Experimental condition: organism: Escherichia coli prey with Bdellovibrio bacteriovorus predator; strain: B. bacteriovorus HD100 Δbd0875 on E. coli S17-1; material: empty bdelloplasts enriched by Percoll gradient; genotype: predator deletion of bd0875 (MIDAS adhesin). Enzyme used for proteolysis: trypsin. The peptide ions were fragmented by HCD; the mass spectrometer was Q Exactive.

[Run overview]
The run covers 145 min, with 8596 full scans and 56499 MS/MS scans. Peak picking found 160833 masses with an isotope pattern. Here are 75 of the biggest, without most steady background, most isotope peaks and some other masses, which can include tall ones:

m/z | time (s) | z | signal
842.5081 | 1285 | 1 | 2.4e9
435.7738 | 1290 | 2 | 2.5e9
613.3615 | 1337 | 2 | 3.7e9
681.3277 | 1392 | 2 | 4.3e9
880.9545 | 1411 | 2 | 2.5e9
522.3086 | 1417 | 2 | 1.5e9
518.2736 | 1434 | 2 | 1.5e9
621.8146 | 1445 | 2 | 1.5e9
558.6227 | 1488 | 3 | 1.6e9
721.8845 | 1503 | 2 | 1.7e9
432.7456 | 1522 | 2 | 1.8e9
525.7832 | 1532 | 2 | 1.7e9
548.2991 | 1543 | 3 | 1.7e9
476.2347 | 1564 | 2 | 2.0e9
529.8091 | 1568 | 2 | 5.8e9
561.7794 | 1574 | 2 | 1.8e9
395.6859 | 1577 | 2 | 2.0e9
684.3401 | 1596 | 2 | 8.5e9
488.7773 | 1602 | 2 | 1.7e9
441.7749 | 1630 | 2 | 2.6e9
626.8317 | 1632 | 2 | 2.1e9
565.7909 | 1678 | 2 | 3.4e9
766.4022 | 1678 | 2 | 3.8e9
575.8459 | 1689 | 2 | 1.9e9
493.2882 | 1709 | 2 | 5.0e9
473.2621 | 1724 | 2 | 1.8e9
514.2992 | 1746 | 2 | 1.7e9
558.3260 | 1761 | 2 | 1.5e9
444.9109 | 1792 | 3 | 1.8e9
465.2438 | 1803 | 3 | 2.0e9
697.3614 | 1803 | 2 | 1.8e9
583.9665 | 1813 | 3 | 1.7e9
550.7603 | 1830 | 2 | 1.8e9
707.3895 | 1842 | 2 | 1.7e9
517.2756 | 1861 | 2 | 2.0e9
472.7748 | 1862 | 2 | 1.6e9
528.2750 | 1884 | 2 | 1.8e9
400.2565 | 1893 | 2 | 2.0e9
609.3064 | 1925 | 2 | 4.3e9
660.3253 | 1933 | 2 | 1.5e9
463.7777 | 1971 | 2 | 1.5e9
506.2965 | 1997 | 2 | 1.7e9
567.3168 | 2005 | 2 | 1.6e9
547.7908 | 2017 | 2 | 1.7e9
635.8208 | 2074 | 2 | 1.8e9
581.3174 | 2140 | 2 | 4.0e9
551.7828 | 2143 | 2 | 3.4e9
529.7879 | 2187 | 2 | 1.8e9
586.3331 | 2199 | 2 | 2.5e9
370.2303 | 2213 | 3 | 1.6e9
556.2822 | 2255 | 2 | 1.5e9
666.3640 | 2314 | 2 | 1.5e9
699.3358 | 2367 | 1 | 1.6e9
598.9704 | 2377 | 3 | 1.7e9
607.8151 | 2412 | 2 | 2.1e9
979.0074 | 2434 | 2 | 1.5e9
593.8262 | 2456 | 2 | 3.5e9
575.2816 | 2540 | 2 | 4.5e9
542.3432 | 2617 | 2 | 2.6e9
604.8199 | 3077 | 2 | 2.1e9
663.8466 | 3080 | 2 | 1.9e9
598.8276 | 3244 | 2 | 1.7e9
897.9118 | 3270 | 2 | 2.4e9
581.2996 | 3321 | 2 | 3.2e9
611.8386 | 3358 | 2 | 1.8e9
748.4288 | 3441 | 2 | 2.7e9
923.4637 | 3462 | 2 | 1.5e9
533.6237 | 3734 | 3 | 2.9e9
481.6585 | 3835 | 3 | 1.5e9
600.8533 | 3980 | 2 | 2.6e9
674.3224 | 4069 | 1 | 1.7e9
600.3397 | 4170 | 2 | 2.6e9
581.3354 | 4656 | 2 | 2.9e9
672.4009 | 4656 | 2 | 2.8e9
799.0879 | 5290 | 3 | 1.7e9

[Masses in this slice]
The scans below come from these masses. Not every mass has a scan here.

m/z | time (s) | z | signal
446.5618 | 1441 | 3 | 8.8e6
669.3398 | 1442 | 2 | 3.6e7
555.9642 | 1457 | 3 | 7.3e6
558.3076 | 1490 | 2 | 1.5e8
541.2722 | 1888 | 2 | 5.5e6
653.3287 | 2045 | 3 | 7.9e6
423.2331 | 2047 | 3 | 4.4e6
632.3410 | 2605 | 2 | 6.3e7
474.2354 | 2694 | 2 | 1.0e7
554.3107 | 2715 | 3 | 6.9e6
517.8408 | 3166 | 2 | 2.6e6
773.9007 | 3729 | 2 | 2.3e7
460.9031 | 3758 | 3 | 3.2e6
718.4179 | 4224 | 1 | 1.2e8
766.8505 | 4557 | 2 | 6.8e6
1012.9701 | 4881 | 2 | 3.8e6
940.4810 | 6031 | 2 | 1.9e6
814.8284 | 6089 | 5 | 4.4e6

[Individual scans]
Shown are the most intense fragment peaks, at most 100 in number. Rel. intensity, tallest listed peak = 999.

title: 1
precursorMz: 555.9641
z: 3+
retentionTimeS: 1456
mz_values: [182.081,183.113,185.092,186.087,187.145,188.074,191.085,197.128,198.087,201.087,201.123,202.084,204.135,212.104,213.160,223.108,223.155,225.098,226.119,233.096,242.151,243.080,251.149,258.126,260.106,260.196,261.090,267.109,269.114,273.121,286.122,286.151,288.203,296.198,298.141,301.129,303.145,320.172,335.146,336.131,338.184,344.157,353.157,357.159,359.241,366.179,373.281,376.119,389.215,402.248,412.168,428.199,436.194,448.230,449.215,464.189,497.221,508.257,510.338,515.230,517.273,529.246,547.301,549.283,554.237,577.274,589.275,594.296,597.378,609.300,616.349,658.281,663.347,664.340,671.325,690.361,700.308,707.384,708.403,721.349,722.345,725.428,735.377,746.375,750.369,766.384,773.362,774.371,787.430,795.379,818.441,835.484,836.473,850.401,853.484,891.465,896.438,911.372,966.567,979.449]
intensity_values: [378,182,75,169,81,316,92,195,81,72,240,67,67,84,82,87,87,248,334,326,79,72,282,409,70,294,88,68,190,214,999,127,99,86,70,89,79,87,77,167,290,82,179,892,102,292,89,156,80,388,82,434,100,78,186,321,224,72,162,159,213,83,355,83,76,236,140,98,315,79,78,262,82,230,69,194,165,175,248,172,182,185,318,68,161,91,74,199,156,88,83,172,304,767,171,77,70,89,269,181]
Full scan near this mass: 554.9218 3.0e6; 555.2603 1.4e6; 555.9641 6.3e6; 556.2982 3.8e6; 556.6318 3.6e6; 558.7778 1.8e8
Peptide matches: {"(+26)-MQAASGQLQQSHLLK": "90%"}
Peak assignments: {"y3^2+": 187.145, "a2": 258.126, "y2": 260.196, "SGQ internal": 273.121, "b2": 286.122, "SHL-18 internal": 320.172, "QSH-18 internal": 335.146, "SHL internal": 338.184, "QQS internal": 344.157, "QSH internal": 353.157, "b3": 357.159, "y3": 373.281, "b4": 428.199, "b5-18": 497.221, "y4": 510.338, "b5": 515.230, "b6-18": 554.237, "y5": 597.378, "b7": 700.308, "y6-17": 708.403, "y6": 725.428, "b8-18": 795.379, "y7-18": 835.484, "y7-17": 836.473, "y7": 853.484, "y8": 966.567}

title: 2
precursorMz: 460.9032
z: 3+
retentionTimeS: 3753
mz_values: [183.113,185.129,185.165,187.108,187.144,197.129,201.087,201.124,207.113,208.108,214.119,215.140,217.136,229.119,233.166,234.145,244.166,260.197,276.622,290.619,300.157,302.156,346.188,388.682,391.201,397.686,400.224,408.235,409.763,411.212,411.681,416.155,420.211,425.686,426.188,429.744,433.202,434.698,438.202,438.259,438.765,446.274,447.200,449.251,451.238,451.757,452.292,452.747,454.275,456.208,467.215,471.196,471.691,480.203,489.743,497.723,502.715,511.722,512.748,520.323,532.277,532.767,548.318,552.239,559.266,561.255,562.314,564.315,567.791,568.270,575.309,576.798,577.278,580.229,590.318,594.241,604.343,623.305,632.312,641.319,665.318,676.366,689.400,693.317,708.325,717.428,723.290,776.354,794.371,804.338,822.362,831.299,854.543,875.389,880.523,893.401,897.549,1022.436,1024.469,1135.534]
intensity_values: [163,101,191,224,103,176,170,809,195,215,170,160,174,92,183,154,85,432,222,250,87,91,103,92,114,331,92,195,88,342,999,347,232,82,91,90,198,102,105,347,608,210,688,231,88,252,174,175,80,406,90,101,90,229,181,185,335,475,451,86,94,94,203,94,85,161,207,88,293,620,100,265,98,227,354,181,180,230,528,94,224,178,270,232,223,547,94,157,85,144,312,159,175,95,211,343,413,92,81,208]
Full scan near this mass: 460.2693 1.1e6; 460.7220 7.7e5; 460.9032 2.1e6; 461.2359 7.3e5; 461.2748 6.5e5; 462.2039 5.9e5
Peptide matches: {"VEALEIEVAELK and a calcium ion in place of two protons (+37.947 Da), position not fixed by the fragments": "90%"}
Peak assignments: {"a2": 201.124, "b2": 229.119, "y2": 260.197, "b3": 300.157, "y9-18^2+": 532.277, "y9-17^2+": 532.767, "a5": 552.239, "y10-18^2+": 567.791, "y10^2+": 576.798, "b5": 580.229, "y11-18^2+": 632.312, "y11^2+": 641.319, "a6": 665.318, "b6": 693.317, "b7-18": 804.338, "b7": 822.362}

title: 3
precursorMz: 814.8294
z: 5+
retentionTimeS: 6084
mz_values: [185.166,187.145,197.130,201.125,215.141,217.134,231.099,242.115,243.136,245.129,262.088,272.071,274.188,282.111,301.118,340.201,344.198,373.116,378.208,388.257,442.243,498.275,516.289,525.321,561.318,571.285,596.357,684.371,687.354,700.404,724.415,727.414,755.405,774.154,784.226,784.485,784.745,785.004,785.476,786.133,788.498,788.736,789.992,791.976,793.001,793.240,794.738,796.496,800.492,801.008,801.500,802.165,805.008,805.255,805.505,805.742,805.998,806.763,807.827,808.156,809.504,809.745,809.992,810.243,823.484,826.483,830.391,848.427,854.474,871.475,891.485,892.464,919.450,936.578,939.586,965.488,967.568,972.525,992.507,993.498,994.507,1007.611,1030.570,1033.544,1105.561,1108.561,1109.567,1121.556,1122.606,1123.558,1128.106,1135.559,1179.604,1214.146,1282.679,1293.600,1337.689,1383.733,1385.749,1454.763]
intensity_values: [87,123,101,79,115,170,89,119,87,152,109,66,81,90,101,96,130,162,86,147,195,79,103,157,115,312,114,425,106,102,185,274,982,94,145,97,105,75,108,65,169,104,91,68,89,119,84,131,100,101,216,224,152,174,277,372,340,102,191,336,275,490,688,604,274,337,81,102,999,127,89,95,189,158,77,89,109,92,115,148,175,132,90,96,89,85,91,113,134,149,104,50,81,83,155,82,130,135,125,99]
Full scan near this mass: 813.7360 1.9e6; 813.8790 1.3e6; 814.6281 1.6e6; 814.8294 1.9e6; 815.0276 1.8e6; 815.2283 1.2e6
Peptide matches: {"RVADELAVITC(cam)APFVTAPNKFEALATC(cam)DALVQAHGALK at M+2": "85%"}
Peak assignments: {"PNK internal": 340.201, "PFV internal": 344.198, "b7^2+": 378.208, "y4": 388.257, "b4": 442.243, "PFVTA internal": 516.289, "y5": 525.321, "b5": 571.285, "y6": 596.357, "b6": 684.371, "PNKFEA internal": 687.354, "y7": 724.415, "a7": 727.414, "b7": 755.405, "y8": 823.484, "a8": 826.483, "b8": 854.474, "y25^3+": 891.485, "y9": 936.578, "b9": 967.568, "y10": 1007.611, "y11": 1122.606, "y12": 1282.679, "y13": 1383.733, "y14": 1454.763}

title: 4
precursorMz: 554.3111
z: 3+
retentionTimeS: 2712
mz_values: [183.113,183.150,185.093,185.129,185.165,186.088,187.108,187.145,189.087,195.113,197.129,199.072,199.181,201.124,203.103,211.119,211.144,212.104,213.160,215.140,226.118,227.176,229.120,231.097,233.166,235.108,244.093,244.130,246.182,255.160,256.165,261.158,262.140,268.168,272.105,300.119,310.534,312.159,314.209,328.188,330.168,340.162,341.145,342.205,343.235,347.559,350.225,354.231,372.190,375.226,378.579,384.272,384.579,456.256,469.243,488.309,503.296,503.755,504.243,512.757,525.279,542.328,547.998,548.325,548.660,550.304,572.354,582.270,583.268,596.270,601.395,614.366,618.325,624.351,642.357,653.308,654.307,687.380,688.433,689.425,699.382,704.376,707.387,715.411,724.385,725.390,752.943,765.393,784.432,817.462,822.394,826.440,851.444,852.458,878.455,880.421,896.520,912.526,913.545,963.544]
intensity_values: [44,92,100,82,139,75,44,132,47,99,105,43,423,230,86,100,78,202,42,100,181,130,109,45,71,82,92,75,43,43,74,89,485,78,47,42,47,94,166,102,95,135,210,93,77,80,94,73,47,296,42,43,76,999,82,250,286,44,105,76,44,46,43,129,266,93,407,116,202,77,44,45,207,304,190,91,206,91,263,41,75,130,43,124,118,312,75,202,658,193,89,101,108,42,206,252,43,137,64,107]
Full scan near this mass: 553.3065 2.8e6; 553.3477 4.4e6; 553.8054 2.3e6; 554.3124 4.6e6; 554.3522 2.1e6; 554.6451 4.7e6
Peptide matches: {"ARLDVSTTESLLIDK": "99%"}
Peak assignments: {"b2-17": 211.119, "y2-18": 244.130, "y2": 262.140, "ESL-18 internal": 312.159, "SLL internal": 314.209, "LDV internal": 328.188, "ESL internal": 330.168, "LID internal": 342.205, "y3": 375.226, "b4": 456.256, "y4": 488.309, "y5": 601.395, "a6": 614.366, "b6-18": 624.351, "b6": 642.357, "y6": 688.433, "b7-18": 725.390, "y7": 817.462, "b8-18": 826.440}

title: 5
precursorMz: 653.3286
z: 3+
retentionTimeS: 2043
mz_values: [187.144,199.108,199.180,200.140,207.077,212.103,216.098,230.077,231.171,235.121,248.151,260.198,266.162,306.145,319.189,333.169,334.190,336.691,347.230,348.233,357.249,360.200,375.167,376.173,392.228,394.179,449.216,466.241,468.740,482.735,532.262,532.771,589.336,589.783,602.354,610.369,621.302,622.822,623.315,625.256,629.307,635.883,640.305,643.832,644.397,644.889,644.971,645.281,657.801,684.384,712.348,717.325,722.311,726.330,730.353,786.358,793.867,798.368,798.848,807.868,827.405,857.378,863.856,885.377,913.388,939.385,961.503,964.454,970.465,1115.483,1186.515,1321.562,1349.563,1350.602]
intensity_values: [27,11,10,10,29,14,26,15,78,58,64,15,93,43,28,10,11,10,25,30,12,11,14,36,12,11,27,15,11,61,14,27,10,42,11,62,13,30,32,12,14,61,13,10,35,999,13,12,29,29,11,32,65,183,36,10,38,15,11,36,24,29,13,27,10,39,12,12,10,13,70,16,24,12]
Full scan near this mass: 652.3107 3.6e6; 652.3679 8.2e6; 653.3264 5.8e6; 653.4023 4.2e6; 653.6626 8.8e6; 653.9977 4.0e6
Peptide matches: {"HKAEYTPHVDTGDYIIV": "99%"}
Peak assignments: {"y2": 231.171, "b2-18": 248.151, "b2": 266.162, "b5-18^2+": 306.145, "b3-18": 319.189, "PHV internal": 334.190, "b4-17": 449.216, "b4": 466.241, "b8^2+": 482.735, "b9^2+": 532.262, "b10^2+": 589.783, "b5": 629.307, "b11^2+": 640.305, "b6-18": 712.348, "b13-18^2+": 717.325, "b13^2+": 726.330, "b6": 730.353, "b14-18^2+": 798.848, "b14^2+": 807.868, "b7": 827.405, "b8": 964.454}

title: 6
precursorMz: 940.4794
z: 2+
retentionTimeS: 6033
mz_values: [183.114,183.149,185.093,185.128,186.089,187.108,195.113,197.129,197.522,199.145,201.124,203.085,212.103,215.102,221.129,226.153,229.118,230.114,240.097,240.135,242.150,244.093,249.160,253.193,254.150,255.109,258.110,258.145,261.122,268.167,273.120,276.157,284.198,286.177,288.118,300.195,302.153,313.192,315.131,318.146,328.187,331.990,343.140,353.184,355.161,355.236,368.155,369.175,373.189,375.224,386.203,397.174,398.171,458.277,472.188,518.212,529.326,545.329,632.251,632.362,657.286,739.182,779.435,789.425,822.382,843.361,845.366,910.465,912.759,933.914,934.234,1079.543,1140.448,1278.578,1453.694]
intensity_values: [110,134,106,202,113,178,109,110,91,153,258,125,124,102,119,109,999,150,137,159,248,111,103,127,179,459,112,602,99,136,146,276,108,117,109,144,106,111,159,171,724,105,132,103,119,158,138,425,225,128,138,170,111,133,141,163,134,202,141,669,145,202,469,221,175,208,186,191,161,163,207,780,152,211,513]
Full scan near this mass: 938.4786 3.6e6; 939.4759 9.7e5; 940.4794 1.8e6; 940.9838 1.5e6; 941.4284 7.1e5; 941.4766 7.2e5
Peptide matches: {"LDVVSAEQQMFSGLVEK": "99%"}
Peak assignments: {"a2": 201.124, "b2": 229.118, "y2-18": 258.145, "VVS-18 internal": 268.167, "y2": 276.157, "VVS internal": 286.177, "SAE internal": 288.118, "a3": 300.195, "b3": 328.187, "y3": 375.224, "y5": 545.329, "y6": 632.362, "y7": 779.435, "y8": 910.465, "y13": 1453.694}

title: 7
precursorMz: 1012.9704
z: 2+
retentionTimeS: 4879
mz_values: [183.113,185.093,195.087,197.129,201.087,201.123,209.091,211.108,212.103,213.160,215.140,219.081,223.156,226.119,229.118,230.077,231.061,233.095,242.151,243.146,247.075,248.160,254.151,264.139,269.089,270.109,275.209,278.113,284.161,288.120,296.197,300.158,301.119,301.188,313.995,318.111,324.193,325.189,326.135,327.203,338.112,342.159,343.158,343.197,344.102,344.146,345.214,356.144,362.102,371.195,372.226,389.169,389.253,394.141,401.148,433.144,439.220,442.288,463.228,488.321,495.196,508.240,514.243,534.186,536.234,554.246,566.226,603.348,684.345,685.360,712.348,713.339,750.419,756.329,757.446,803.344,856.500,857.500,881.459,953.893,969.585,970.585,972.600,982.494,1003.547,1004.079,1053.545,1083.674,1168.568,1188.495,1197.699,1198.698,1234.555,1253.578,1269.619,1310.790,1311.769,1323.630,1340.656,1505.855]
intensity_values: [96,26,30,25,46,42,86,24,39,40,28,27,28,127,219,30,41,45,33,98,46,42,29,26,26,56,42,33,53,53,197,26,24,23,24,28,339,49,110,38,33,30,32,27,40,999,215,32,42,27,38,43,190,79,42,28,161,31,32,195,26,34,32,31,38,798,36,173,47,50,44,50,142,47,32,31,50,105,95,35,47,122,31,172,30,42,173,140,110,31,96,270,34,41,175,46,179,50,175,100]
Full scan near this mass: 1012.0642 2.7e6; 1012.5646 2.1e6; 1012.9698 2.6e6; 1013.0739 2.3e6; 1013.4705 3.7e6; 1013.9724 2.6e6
Peptide matches: {"(pyro)-QVIDDMATDATMFDVNKK": "99%"}
Peak assignments: {"a2": 183.113, "b2": 211.108, "ATD-18 internal": 270.109, "y2": 275.209, "ATD internal": 288.120, "a3": 296.197, "DMA internal": 318.111, "b3": 324.193, "IDD internal": 344.146, "DDM internal": 362.102, "y3-17": 372.226, "TDAT internal": 389.169, "y3": 389.253, "MFD internal": 394.141, "b4": 439.220, "y4": 488.321, "TMFD internal": 495.196, "b5-18": 536.234, "b5": 554.246, "y5": 603.348, "y6": 750.419, "b7": 756.329, "y7": 881.459, "y9": 1053.545, "y10": 1168.568, "y11": 1269.619, "y12-17": 1323.630, "y12": 1340.656}

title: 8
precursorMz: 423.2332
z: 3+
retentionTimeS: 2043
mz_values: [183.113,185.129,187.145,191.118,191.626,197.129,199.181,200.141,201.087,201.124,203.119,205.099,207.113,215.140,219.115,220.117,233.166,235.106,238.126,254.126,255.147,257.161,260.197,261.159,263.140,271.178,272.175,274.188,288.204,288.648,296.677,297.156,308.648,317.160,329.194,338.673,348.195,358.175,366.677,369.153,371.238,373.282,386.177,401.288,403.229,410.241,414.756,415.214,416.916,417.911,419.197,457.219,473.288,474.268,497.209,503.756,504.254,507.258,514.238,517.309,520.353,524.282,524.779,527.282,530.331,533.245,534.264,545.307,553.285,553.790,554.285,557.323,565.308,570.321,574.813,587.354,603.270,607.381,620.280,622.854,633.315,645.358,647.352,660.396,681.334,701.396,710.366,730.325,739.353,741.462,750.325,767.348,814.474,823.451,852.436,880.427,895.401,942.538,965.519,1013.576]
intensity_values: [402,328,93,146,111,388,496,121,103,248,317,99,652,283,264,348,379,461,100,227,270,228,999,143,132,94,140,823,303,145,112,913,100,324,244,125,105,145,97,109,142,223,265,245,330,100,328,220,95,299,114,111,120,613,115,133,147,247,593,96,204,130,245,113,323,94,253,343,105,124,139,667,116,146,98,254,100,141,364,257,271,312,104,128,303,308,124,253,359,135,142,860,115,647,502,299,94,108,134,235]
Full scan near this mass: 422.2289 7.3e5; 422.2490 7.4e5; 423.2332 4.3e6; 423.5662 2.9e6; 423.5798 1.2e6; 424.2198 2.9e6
Peptide matches: {"GANRDFSFIIK": "90%"}
Peak assignments: {"y3^2+": 187.145, "y2": 260.197, "y3": 373.282, "b5-17": 497.209, "b5": 514.238, "y4": 520.353, "y9^2+": 570.321, "y5": 607.381, "b7-18": 730.325, "b8": 895.401}

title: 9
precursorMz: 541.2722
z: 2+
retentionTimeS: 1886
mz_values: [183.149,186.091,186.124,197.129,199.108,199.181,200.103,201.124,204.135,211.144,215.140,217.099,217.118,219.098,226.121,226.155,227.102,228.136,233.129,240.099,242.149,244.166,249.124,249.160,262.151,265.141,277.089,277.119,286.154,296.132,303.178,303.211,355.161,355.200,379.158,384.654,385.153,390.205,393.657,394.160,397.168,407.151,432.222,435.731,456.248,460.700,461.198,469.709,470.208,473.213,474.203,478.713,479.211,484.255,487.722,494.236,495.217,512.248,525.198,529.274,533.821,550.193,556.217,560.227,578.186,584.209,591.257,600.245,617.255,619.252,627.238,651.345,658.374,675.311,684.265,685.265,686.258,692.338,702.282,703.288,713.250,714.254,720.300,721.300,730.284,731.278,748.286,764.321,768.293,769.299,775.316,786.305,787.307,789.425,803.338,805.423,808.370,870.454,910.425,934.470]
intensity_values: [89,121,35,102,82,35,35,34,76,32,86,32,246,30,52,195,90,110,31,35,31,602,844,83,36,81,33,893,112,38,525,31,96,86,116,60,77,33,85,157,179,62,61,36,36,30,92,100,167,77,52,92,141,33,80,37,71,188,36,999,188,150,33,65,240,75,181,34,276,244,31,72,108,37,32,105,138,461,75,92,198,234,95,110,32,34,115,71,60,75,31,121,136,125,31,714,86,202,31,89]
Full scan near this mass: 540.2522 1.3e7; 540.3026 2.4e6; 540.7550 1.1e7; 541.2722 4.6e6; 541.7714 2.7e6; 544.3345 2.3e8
Peptide matches: {"FELYPEQR": "99%"}
Peak assignments: {"a2": 249.124, "y4^2+": 265.141, "b2": 277.119, "y2-17": 286.154, "y2": 303.178, "PEQ internal": 355.161, "b3": 390.205, "y3": 432.222, "y4-17": 512.248, "y4": 529.274, "y5-17": 675.311, "y5": 692.338, "y6": 805.423, "y7": 934.470}

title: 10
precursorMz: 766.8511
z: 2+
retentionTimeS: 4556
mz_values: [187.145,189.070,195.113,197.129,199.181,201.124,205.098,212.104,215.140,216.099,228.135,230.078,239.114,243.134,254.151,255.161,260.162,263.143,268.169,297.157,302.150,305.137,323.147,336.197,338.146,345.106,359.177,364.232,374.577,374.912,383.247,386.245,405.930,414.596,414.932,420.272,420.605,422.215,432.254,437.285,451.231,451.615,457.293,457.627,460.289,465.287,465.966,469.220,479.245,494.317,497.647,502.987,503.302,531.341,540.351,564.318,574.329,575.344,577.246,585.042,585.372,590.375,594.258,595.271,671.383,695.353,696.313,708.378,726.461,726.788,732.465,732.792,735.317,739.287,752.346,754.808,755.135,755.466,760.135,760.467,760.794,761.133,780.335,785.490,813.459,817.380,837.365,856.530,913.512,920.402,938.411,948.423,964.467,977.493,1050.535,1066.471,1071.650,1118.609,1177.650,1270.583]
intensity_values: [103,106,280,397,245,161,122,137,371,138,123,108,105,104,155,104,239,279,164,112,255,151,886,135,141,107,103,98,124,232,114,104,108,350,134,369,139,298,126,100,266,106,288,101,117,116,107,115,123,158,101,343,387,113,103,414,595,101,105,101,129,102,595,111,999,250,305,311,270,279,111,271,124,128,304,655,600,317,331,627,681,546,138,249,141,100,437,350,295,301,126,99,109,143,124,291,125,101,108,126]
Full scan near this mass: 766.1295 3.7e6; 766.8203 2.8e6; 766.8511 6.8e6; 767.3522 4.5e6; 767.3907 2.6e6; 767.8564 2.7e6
Peptide matches: {"ANHVGDWGTQFGML": "99%"}
Peak assignments: {"y2": 263.143, "b3-18": 305.137, "b3": 323.147, "b4": 422.215, "b6": 594.258, "a7": 752.346, "b7": 780.335, "b8": 837.365, "b9-18": 920.402, "b9": 938.411, "b10": 1066.471}

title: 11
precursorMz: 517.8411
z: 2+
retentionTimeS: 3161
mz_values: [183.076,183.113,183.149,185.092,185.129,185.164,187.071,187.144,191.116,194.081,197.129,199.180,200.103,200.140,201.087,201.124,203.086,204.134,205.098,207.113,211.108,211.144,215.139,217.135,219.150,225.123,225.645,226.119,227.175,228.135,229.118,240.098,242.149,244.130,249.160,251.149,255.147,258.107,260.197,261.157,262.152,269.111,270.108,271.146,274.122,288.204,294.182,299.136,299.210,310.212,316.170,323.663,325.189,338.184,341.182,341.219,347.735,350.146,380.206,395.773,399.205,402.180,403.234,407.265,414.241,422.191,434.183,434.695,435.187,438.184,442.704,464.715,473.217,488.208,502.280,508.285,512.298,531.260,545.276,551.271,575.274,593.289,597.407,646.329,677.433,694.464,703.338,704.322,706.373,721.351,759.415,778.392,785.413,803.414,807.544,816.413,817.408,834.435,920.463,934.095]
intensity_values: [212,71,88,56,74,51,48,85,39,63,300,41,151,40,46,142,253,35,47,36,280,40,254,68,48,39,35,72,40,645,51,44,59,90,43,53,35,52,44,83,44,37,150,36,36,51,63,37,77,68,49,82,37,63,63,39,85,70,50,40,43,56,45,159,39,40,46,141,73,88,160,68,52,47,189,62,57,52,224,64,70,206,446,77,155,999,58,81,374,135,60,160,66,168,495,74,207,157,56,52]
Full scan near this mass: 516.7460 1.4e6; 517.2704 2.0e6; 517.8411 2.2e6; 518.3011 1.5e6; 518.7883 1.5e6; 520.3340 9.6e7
Peptide matches: {"VQLPPVILR": "95%"}
Peak assignments: {"a2": 200.140, "b2-17": 211.108, "b2": 228.135, "y2": 288.204, "PPV internal": 294.182, "y5^2+": 299.210, "PVI internal": 310.212, "b3": 341.219, "y6^2+": 347.735, "LPPV internal": 407.265, "y5": 597.407, "y6-17": 677.433, "y6": 694.464, "y7": 807.544}

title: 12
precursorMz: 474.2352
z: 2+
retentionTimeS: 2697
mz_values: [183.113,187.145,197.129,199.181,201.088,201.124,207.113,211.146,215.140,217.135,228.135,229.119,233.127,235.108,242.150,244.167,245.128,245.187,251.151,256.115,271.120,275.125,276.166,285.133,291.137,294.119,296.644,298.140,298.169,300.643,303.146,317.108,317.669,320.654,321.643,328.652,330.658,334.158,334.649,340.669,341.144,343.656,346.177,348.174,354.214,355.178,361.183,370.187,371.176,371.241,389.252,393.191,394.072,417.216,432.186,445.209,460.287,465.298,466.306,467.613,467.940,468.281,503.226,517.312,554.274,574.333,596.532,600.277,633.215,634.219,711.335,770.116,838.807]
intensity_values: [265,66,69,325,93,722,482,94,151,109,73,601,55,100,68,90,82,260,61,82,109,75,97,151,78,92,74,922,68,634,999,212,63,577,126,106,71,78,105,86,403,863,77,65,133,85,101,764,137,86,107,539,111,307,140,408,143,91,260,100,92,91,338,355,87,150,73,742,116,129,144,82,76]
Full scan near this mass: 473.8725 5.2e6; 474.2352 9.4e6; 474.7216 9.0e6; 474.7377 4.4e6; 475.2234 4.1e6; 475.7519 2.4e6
Peptide matches: {"ISFPAEFH": "98%"}
Peak assignments: {"b2-18": 183.113, "b2": 201.124, "y2-18": 285.133, "PAE internal": 298.140, "y5^2+": 300.643, "y2": 303.146, "y3": 432.186, "FPAE internal": 445.209, "y4": 503.226, "y5": 600.277}

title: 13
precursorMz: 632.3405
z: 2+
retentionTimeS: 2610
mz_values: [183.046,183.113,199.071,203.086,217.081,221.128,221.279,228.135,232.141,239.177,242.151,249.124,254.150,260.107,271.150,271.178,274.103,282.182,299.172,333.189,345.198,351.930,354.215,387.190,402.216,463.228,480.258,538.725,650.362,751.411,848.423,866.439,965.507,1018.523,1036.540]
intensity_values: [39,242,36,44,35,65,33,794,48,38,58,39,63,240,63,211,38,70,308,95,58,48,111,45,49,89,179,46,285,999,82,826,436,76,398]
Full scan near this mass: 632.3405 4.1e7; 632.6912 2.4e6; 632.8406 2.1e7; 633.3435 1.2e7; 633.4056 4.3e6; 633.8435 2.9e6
Peptide matches: {"GAVAVDTGIFTGR": "99%"}
Peak assignments: {"DT-18 internal": 199.071, "DT internal": 217.081, "FT-28 internal": 221.128, "b3": 228.135, "y2": 232.141, "AVA internal": 242.151, "FT internal": 249.124, "a4": 271.178, "DTG internal": 274.103, "b4": 299.172, "y3": 333.189, "AVDT internal": 387.190, "y4-17": 463.228, "y4": 480.258, "y6": 650.362, "y7": 751.411, "y8-18": 848.423, "y8": 866.439, "y9": 965.507, "y10": 1036.540}

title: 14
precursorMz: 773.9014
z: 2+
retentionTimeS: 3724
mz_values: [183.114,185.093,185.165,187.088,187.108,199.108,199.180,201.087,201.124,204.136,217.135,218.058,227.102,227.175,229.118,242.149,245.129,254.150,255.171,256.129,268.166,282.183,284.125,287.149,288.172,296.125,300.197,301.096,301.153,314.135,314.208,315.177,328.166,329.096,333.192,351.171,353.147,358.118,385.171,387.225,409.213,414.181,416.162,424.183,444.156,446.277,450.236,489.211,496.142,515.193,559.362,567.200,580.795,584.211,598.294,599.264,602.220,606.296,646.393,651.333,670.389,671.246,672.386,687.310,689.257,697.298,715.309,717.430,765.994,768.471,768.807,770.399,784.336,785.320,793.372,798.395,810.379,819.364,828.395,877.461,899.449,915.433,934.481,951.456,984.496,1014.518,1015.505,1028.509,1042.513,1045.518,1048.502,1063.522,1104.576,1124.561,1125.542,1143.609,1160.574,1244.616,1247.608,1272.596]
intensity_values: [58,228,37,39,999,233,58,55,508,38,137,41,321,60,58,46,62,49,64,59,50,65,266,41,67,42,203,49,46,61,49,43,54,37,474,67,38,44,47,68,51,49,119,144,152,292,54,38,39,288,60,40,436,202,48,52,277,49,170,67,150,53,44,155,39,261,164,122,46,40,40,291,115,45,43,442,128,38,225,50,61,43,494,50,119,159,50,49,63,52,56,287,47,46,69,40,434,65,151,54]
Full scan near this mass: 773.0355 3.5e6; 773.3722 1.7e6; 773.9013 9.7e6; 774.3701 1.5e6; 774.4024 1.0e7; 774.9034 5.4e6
Peptide matches: {"SVISPEGC(cam)ASILWK": "99%"}
Peak assignments: {"b2": 187.108, "b3-18": 282.183, "PEG internal": 284.125, "SPE-18 internal": 296.125, "SPE internal": 314.135, "SIL internal": 314.208, "y2": 333.192, "b4": 387.225, "PEGC(cam) internal": 444.156, "y3": 446.277, "PEGC(cam)A internal": 515.193, "y4": 559.362, "y10^2+": 580.795, "PEGC(cam)AS internal": 602.220, "y5": 646.393, "y6": 717.430, "y7": 877.461, "y8": 934.481, "y9-18": 1045.518, "y9": 1063.522, "y10": 1160.574, "y11": 1247.608}

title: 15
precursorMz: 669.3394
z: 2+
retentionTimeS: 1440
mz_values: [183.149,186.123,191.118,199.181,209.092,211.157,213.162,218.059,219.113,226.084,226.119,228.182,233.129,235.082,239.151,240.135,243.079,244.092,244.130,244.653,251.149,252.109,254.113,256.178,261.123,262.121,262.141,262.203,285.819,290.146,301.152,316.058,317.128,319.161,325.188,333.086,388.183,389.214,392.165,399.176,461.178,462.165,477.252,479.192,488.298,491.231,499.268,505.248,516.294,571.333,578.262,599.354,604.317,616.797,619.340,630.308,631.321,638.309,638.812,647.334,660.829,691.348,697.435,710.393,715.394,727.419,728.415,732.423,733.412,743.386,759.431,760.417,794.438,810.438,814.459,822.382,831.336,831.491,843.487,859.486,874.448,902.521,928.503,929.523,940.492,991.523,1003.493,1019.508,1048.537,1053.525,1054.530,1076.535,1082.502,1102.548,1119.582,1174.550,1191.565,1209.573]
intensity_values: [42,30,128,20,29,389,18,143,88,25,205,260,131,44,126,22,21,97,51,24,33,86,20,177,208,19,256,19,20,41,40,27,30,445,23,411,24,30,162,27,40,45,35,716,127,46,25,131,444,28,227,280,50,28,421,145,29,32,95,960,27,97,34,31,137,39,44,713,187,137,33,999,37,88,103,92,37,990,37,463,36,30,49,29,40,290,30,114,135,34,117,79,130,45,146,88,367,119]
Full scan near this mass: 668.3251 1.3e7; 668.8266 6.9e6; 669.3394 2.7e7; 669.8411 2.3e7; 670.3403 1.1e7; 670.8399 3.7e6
Peptide matches: {"RVPYMLVC(cam)GDK": "99%"}
Peak assignments: {"LV internal": 213.162, "C(cam)G internal": 218.059, "a2": 228.182, "PY-28 internal": 233.129, "b2-17": 239.151, "y2-18": 244.130, "b2": 256.178, "PY internal": 261.123, "y2": 262.141, "y3-18": 301.152, "VC(cam)G internal": 317.128, "y3": 319.161, "C(cam)GD internal": 333.086, "PYM internal": 392.165, "y4-18": 461.178, "y4-17": 462.165, "y4": 479.192, "a4": 488.298, "VPYM internal": 491.231, "b4-17": 499.268, "PYML internal": 505.248, "b4": 516.294, "y5": 578.262, "PYMLV internal": 604.317, "a5": 619.340, "b5-17": 630.308, "b5": 647.334, "precursor-17^2+": 660.829, "y6": 691.348, "a6": 732.423, "b6-17": 743.386, "b6": 760.417, "y7": 822.382, "a7": 831.491, "b7": 859.486, "a8": 991.523, "b8": 1019.508, "a9": 1048.537, "b9": 1076.535, "y9": 1082.502, "b10-17": 1174.550, "b10": 1191.565}

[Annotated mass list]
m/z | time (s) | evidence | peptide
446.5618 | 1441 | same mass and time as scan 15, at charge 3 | RVPYMLVC(cam)GDK
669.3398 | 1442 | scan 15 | RVPYMLVC(cam)GDK
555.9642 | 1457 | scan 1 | (+26)-MQAASGQLQQSHLLK
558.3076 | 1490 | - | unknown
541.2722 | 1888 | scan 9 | FELYPEQR
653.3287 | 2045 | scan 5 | HKAEYTPHVDTGDYIIV
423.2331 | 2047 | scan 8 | GANRDFSFIIK
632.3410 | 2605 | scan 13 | GAVAVDTGIFTGR
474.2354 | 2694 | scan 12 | ISFPAEFH
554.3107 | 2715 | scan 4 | ARLDVSTTESLLIDK
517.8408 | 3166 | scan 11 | VQLPPVILR
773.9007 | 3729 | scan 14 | SVISPEGC(cam)ASILWK
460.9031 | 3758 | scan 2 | VEALEIEVAELK and a calcium ion in place of two protons (+37.947 Da), position not fixed by the fragments
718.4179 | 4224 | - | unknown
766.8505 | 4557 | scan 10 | ANHVGDWGTQFGML
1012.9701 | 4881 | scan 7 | (pyro)-QVIDDMATDATMFDVNKK
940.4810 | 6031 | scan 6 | LDVVSAEQQMFSGLVEK
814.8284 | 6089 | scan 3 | RVADELAVITC(cam)APFVTAPNKFEALATC(cam)DALVQAHGALK at M+2